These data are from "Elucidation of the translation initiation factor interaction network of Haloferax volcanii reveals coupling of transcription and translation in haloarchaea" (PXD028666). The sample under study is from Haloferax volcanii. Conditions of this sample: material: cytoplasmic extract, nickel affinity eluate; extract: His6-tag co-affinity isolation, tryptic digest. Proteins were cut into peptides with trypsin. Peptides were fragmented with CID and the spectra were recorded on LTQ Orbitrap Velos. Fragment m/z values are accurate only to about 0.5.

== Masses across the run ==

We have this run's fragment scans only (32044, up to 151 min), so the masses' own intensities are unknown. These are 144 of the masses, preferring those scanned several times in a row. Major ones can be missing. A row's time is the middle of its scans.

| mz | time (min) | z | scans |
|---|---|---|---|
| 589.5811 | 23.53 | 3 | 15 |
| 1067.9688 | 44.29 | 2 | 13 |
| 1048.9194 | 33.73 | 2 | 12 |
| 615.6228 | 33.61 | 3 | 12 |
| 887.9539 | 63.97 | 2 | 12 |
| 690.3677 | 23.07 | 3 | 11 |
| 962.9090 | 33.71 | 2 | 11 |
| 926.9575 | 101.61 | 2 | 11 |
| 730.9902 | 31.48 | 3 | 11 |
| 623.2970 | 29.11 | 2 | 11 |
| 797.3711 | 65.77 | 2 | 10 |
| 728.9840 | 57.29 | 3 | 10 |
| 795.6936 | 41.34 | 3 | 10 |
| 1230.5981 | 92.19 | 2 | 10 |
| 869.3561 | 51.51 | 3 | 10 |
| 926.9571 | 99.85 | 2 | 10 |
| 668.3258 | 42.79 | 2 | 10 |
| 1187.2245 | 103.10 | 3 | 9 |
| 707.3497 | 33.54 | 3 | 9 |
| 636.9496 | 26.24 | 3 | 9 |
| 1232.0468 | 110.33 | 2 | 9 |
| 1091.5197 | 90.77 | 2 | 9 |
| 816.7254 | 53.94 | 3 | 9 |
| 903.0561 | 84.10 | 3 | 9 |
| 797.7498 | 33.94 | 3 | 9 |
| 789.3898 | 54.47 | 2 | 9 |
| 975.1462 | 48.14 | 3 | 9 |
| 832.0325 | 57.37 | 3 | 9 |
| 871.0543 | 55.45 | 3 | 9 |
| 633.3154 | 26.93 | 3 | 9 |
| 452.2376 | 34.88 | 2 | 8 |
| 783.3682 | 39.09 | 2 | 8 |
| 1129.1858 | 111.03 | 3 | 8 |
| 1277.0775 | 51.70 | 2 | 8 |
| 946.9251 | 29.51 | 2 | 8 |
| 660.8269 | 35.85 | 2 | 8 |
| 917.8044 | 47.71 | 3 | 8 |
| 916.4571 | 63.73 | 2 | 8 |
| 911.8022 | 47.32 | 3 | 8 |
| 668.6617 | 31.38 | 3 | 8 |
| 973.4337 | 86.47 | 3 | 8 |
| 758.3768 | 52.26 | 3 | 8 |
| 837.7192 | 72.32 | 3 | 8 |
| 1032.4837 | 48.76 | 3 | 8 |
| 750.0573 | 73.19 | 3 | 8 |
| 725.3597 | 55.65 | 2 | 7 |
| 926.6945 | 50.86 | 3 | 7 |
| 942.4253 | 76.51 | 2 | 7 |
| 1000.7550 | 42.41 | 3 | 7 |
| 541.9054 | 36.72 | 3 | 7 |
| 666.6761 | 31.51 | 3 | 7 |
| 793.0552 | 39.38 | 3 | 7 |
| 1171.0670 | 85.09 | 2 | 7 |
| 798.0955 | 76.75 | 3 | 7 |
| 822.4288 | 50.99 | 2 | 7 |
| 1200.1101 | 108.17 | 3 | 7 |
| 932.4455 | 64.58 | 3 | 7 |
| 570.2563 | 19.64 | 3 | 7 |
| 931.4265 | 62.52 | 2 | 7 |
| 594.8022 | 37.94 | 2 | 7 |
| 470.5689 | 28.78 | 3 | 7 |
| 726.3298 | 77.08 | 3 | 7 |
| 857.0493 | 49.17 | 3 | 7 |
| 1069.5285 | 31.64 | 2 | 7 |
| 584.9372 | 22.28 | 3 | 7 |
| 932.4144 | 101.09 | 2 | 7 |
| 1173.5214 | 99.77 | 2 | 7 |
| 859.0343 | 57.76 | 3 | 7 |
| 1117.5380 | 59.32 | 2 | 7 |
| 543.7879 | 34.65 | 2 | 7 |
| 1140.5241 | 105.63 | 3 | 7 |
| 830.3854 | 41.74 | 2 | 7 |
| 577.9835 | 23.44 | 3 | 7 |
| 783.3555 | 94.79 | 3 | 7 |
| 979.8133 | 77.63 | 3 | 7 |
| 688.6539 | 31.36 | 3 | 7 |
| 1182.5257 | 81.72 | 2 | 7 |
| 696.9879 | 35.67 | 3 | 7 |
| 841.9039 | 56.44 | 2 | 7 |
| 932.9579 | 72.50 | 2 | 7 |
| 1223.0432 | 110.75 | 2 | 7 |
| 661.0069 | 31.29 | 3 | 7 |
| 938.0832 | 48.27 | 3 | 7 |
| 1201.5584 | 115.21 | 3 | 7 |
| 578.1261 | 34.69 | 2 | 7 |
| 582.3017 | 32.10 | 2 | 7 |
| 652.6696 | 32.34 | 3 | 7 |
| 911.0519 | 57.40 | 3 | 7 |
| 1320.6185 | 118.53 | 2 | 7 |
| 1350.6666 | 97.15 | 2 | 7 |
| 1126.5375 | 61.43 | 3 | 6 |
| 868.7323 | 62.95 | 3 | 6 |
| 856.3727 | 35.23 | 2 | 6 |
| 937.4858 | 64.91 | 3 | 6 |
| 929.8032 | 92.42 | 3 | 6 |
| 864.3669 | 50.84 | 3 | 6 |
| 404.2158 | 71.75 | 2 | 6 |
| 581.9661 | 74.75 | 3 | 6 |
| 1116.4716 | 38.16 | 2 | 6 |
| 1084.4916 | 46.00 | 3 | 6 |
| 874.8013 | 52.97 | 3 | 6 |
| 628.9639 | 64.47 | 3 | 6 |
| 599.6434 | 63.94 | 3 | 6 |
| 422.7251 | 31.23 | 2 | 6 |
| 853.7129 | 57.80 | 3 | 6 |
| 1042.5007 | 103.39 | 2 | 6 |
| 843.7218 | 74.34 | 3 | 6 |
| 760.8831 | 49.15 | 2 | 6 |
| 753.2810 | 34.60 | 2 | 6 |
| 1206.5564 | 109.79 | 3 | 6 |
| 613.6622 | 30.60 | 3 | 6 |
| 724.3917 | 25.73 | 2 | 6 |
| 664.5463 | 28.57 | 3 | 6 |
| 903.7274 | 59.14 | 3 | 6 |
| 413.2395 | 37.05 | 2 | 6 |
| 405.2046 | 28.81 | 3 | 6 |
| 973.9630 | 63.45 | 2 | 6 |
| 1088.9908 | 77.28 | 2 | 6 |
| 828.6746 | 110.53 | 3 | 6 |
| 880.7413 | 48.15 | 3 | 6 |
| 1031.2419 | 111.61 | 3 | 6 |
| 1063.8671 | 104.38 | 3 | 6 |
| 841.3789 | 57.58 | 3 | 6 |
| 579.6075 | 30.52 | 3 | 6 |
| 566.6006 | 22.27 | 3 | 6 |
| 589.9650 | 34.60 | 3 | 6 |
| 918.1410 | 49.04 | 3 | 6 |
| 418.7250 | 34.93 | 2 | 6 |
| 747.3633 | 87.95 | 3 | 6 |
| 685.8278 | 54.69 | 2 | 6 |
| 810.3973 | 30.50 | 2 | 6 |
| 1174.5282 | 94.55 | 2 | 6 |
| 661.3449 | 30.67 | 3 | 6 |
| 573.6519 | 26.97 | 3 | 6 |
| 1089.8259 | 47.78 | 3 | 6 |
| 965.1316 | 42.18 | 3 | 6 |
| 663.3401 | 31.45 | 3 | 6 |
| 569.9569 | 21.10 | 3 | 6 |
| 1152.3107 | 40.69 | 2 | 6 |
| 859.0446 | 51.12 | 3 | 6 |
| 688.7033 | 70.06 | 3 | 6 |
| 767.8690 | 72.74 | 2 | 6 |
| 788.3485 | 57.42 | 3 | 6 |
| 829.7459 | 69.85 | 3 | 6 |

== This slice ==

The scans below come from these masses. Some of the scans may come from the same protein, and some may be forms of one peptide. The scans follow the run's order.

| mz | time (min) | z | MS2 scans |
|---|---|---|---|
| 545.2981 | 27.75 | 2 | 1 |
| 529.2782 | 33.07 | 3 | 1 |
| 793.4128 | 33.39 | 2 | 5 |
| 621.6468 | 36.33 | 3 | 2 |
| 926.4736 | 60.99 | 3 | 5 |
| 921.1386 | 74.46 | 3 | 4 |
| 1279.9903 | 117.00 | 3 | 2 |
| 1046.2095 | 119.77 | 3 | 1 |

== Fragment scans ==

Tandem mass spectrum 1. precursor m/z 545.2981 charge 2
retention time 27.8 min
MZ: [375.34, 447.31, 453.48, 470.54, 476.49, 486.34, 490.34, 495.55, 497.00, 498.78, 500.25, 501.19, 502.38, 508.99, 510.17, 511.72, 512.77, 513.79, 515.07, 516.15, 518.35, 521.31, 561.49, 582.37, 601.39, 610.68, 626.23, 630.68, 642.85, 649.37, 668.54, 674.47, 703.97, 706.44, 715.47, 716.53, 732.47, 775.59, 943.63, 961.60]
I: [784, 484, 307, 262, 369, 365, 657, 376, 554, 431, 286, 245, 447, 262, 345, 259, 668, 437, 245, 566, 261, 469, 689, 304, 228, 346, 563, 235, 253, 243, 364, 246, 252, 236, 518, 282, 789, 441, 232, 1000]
Annotated peaks: 375.34 y(3) +TVR | 490.34 y(4) +D | 561.49 y(5) +A | 674.47 y(6) +L | 775.59 y(7) +T | 961.60 y(9) +GE | 715.47 b(7) | 943.63 y(9)-H2O | 582.37 b(6)-H2O | 716.53 b(7) M+1
Putative IDs:
1) KGETLADTVR: 99%
Source protein: Aspartate carbamoyltransferase (pyrB, A0A558G866)

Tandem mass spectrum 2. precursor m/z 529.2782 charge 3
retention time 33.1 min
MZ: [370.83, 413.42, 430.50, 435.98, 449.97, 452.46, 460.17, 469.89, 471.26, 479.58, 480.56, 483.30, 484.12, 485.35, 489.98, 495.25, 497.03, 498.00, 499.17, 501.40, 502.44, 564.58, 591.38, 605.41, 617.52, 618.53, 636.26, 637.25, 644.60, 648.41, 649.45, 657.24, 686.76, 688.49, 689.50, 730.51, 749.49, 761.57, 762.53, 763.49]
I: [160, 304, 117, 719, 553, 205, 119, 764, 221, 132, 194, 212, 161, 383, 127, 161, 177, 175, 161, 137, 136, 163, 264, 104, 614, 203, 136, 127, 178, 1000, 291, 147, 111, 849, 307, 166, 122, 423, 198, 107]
Annotated peaks: 617.52 y(6) | 688.49 y(7) +A | 413.42 y(8)²⁺ +H | 469.89 y(9)²⁺ +L | 648.41 b(5) | 761.57 b(6) +L | 449.97 b(7)²⁺ +H | 485.35 b(8)²⁺ +A | 657.24 b(12)²⁺ | 618.53 y(6) M+1 | 649.45 b(5) M+1 | 689.50 y(7) M+1 | 762.53 b(6) M+1
Putative IDs:
1) NVRYDLHASGAQVR: 90%
Source protein: Aspartate carbamoyltransferase (pyrB, A0A558G866)

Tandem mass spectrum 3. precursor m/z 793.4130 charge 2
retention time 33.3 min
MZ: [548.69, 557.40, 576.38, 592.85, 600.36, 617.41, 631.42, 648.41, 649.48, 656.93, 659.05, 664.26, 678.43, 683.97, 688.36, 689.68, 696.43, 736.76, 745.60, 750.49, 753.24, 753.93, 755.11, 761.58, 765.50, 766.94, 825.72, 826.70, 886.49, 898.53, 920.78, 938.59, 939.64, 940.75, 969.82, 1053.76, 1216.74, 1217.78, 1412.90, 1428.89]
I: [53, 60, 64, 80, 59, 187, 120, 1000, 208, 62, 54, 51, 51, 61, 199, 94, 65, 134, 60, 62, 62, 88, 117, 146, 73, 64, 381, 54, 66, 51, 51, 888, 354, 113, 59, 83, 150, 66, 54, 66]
Same neutral mass as scan 2, at another charge and at about the same time. Recurring here: scan 2's b(5), b(6), y(6) and y(7).
Annotated peaks: 617.41 y(6) | 688.36 y(7) +A | 825.72 y(8) +H | 938.59 y(9) +L | 1053.76 y(10) +D | 1216.74 y(11) +Y | 736.76 y(13)²⁺ +VR | 648.41 b(5) | 761.58 b(6) +L | 898.53 b(7) +H | 969.82 b(8) +A | 920.78 y(9)-H2O | 631.42 b(5)-NH3 | 649.48 b(5) M+1 | 826.70 y(8) M+1 | 939.64 y(9) M+1 | 1217.78 y(11) M+1
Putative IDs:
1) NVRYDLHASGAQVR: 99%
Source protein: Aspartate carbamoyltransferase (pyrB, A0A558G866)

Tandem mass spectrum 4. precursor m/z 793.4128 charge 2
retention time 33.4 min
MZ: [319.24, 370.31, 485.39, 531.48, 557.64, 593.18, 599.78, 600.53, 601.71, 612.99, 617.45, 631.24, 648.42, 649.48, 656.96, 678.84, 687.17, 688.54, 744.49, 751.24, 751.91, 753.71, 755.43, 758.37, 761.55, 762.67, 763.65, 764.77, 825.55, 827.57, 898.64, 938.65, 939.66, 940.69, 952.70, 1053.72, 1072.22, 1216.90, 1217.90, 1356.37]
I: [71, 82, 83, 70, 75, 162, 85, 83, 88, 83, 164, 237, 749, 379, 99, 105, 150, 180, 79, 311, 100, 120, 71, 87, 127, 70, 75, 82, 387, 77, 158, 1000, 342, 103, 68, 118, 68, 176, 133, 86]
The same precursor as scan 3 and at about the same time. Recurring here: that scan's b(6), b(7), y(6), y(7), y(8), y(9), y(10) and y(11).
Annotated peaks: 617.45 y(6) | 688.54 y(7) +A | 825.55 y(8) +H | 938.65 y(9) +L | 1053.72 y(10) +D | 1216.90 y(11) +Y | 687.17 y(12)²⁺ +R | 370.31 b(3) +NVR | 648.42 b(5) +YD | 761.55 b(6) +L | 898.64 b(7) +H | 485.39 b(8)²⁺ +A | 557.64 b(10)²⁺ +SG | 593.18 b(11)²⁺ +A | 656.96 b(12)²⁺ +Q | 744.49 b(6)-NH3 | 952.70 b(8)-NH3 | 649.48 b(5) M+1 | 762.67 b(6) M+1 | 939.66 y(9) M+1 | 1217.90 y(11) M+1
Putative IDs:
1) NVRYDLHASGAQVR: 99%
Source protein: Aspartate carbamoyltransferase (pyrB, A0A558G866)

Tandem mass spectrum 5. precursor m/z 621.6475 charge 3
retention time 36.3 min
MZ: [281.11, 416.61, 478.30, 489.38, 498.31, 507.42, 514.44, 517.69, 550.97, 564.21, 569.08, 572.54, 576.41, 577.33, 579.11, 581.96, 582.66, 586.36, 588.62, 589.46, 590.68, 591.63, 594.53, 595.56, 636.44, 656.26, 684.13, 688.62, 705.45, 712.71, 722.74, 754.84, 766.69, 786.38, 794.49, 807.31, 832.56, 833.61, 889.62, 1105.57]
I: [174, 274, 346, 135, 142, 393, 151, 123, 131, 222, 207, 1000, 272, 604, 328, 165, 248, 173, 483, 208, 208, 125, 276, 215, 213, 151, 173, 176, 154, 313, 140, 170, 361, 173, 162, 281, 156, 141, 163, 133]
Annotated peaks: 507.42 y(5) | 636.44 y(6) +E | 832.56 y(8) +PV | 889.62 y(9) +G | 576.41 y(11)²⁺ +DM[+15.9949] | 712.71 b(7) | 722.74 b(14)²⁺ | 489.38 y(5)-H2O
Putative IDs:
1) RLGGQTVDM[+15.9949]GPVESSSVK: 90%
Source protein: Aspartate carbamoyltransferase (pyrB, A0A558G866)

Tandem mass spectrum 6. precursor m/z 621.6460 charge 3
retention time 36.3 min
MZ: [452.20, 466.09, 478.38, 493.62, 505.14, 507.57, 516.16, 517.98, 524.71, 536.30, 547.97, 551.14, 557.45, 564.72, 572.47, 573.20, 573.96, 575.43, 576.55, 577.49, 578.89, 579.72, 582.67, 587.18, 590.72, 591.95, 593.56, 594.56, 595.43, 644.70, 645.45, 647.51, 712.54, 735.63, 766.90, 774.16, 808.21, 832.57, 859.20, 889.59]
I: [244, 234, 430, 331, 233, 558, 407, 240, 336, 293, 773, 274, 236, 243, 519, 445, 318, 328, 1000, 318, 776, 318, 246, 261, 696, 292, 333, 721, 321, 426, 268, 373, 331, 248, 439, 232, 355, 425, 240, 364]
Same precursor as scan 5 and at about the same time. Shared peaks include that scan's b(7), y(8), y(9) and y(11)²⁺.
Annotated peaks: 735.63 y(7) | 832.57 y(8) +P | 889.59 y(9) +G | 576.55 y(11)²⁺ +DM[+15.9949] | 712.54 b(7) | 564.72 b(11)²⁺ | 859.20 b(17)²⁺
Putative IDs:
1) RLGGQTVDM[+15.9949]GPVESSSVK: 90%
Source protein: Aspartate carbamoyltransferase (pyrB, A0A558G866)

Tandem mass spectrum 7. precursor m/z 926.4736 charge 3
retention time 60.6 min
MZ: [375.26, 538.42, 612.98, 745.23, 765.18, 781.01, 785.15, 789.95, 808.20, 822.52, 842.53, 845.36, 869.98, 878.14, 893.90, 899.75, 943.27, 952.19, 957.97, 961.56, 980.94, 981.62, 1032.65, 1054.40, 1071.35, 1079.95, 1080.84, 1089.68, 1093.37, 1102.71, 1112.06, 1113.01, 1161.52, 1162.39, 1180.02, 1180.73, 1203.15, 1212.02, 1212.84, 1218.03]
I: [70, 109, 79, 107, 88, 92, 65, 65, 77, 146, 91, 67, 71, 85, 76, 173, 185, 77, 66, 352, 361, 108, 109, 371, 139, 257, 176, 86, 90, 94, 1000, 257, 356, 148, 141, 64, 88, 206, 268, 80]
Annotated peaks: 375.26 y(3) +TVR | 961.56 y(9) | 1089.68 y(10) +K | 952.19 y(18)²⁺ | 980.94 y(19)²⁺ +G | 1054.40 y(20)²⁺ +M[+15.9949] | 1161.52 y(22)²⁺ +VD | 1212.02 y(23)²⁺ +T | 808.20 y(23)³⁺ | 869.98 y(25)³⁺ +GQ | 1071.35 b(11) | 1102.71 y(21)-H2O²⁺ | 538.42 b(6)-H2O
Putative IDs:
1) LGGQTVDM[+15.9949]GPVESSSVKKGETLADTVR: 90%
Source protein: Aspartate carbamoyltransferase (pyrB, A0A558G866)

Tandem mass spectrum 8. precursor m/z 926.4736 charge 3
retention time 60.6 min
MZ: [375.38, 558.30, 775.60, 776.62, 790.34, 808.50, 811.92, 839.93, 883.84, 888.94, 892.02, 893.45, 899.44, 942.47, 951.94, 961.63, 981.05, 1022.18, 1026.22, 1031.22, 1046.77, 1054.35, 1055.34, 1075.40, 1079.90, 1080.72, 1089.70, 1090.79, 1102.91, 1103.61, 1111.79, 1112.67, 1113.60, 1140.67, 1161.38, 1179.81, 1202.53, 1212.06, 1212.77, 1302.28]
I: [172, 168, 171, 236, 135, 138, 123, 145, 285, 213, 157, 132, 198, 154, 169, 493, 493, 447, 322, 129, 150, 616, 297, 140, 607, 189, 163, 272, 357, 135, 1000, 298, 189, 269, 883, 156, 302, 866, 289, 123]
The same precursor as scan 7 and at about the same time. Shared peaks include scan 7's y(3), y(9), y(10), y(18)²⁺, y(20)²⁺, y(22)²⁺, y(23)²⁺ and y(23)³⁺.
Annotated peaks: 375.38 y(3) +TVR | 775.60 y(7) | 961.63 y(9) +GE | 1089.70 y(10) +K | 951.94 y(18)²⁺ | 1054.35 y(20)²⁺ +M[+15.9949]G | 1111.79 y(21)²⁺ +D | 1161.38 y(22)²⁺ +V | 1212.06 y(23)²⁺ +T | 808.50 y(23)³⁺ | 888.94 y(26)³⁺ +GGQ | 1202.53 b(24)²⁺ | 1302.28 b(26)²⁺ +TV
Putative IDs:
1) LGGQTVDM[+15.9949]GPVESSSVKKGETLADTVR: 90%
Source protein: Aspartate carbamoyltransferase (pyrB, A0A558G866)

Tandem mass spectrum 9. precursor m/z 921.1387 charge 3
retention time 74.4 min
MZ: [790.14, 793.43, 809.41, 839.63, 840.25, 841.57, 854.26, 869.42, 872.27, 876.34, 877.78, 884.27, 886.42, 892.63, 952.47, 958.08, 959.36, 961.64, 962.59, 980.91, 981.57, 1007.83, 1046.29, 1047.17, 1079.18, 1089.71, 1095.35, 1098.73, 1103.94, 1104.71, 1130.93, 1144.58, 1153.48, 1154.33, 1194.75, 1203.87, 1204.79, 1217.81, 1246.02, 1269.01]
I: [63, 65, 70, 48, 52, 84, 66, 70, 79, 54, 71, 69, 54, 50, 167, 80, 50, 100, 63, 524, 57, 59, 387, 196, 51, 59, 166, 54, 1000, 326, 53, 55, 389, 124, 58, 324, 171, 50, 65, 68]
Relative to scan 7, this peptide measures about 16.00 Da lighter. The peaks in common include scan 7's y(9), y(10), y(18)²⁺ and y(19)²⁺. Shifted by that mass, divided by the ion's charge: that scan's y(20)²⁺ to 1046.29, y(22)²⁺ to 1153.48, y(23)²⁺ to 1203.87.
Annotated peaks: 961.64 y(9) | 1089.71 y(10) +K | 1217.81 y(11) +K | 952.47 y(18)²⁺ | 980.91 y(19)²⁺ +G | 1046.29 y(20)²⁺ +M | 1103.94 y(21)²⁺ +D | 1153.48 y(22)²⁺ +V | 1203.87 y(23)²⁺ +T | 886.42 y(8)-H2O | 841.57 b(9)-H2O | 962.59 y(9) M+1
Putative IDs:
1) LGGQTVDMGPVESSSVKKGETLADTVR: 90%
Source protein: Aspartate carbamoyltransferase (pyrB, A0A558G866)

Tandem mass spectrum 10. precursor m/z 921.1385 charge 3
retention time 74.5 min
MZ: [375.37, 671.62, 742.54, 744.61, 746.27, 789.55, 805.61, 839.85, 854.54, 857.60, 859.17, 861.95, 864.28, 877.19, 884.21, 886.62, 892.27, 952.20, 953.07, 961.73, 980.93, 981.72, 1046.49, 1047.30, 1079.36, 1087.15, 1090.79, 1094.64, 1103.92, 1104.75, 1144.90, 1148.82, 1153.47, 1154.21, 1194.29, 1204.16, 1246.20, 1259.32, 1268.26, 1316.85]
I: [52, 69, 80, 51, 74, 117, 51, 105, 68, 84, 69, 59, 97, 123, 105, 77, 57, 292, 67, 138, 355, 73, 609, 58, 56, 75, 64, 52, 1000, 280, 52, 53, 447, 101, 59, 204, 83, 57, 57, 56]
Same precursor as scan 9 and at about the same time. Recurring here: scan 9's y(9), y(18)²⁺, y(19)²⁺, y(20)²⁺, y(21)²⁺ and y(22)²⁺.
Annotated peaks: 375.37 y(3) +TVR | 961.73 y(9) | 1316.85 y(12) +VKK | 746.27 y(14)²⁺ +SS | 789.55 y(15)²⁺ +S | 952.20 y(18)²⁺ +PVE | 980.93 y(19)²⁺ +G | 1046.49 y(20)²⁺ +M | 1103.92 y(21)²⁺ +D | 1153.47 y(22)²⁺ +V | 1194.29 b(24)²⁺ | 886.62 y(8)-H2O | 839.85 y(24)-H2O³⁺ | 892.27 b(18)-H2O²⁺
Putative IDs:
1) LGGQTVDMGPVESSSVKKGETLADTVR: 90%
Source protein: Aspartate carbamoyltransferase (pyrB, A0A558G866)

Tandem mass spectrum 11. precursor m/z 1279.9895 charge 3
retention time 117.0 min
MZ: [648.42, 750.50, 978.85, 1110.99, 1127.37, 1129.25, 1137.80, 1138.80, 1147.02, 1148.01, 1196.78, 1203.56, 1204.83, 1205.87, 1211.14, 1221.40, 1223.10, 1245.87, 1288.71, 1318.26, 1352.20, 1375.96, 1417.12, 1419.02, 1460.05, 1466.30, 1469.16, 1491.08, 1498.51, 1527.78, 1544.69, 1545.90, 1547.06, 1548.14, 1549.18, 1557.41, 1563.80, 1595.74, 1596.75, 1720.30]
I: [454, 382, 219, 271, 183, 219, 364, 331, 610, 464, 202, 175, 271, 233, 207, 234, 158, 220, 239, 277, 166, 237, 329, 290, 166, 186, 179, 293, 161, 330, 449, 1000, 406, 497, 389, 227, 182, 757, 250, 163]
Annotated peaks: 750.50 y(6) | 978.85 y(8) +LD | 1204.83 y(10) +PE | 1545.90 y(13) +EVL | 1595.74 y(28)²⁺ | 648.42 b(5) | 1147.02 b(20)²⁺ | 1211.14 b(21)²⁺ +E | 1544.69 b(27)²⁺ | 1318.26 y(22)-H2O²⁺ | 1137.80 b(20)-H2O²⁺ | 1205.87 y(10) M+1 | 1547.06 y(13) M+1
Putative IDs:
1) NVRYDLHASGAQVREHTELDEVLPELDVLYVTR via the M+1 peak: 30%
2) NVRYDLHASGAQ[+0.9840]VREHTELDEVLPELDVLYVTR: 15%
3) N[+0.9840]VRYDLHASGAQVREHTELDEVLPELDVLYVTR: 5%
Source protein: Aspartate carbamoyltransferase (pyrB, A0A558G866), if the peptide is right

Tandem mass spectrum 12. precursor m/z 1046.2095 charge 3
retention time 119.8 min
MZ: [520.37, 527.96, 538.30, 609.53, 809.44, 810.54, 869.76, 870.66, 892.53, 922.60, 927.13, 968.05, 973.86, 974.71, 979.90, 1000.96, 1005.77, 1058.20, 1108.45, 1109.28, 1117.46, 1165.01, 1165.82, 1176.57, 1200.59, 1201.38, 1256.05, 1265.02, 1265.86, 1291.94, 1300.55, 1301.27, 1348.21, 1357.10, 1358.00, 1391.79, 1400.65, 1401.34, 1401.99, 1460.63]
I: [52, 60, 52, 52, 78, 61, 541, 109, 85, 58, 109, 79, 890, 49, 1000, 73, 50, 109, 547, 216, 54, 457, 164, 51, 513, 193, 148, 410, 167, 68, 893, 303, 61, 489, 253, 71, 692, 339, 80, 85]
Annotated peaks: 527.96 y(9)²⁺ | 869.76 y(15)²⁺ | 927.13 y(16)²⁺ +D | 1000.96 y(17)²⁺ +F | 1108.45 y(19)²⁺ +TN | 1165.01 y(20)²⁺ +L | 1200.59 y(21)²⁺ +A | 1265.02 y(22)²⁺ +E | 1300.55 y(23)²⁺ +A | 1357.10 y(24)²⁺ +L | 1400.65 y(25)²⁺ +S | 979.90 y(26)³⁺ +H | 538.30 b(5) | 609.53 b(6) +A | 809.44 b(8) +EA | 922.60 b(9) +L | 520.37 b(5)-H2O | 1256.05 y(22)-H2O²⁺ or y(22)-NH3²⁺
Putative IDs:
1) TVHSLAEALTNFDASQHFISPESLRLPR: 90%
Source protein: Aspartate carbamoyltransferase (pyrB, A0A558G866)

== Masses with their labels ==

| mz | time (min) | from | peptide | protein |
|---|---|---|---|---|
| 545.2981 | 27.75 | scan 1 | KGETLADTVR | pyrB |
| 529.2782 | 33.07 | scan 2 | NVRYDLHASGAQVR | pyrB |
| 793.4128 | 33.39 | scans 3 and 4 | NVRYDLHASGAQVR | pyrB |
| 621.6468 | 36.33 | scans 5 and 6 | RLGGQTVDM[+15.9949]GPVESSSVK | pyrB |
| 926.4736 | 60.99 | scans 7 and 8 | LGGQTVDM[+15.9949]GPVESSSVKKGETLADTVR | pyrB |
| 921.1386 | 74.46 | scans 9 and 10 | LGGQTVDMGPVESSSVKKGETLADTVR | pyrB |
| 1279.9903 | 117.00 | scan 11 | NVRYDLHASGAQVREHTELDEVLPELDVLYVTR via the M+1 peak (only a guess) | pyrB, if the peptide is right |
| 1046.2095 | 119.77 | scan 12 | TVHSLAEALTNFDASQHFISPESLRLPR | pyrB |

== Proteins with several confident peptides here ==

- Scans 1, 2, 3, 4, 5, 6, 7, 8, 9, 10 and 12: 5 peptides of Aspartate carbamoyltransferase (pyrB, A0A558G866). These scans cover residues 64-91 and 164-205 of its 304 residues. Scan 11 may belong here too.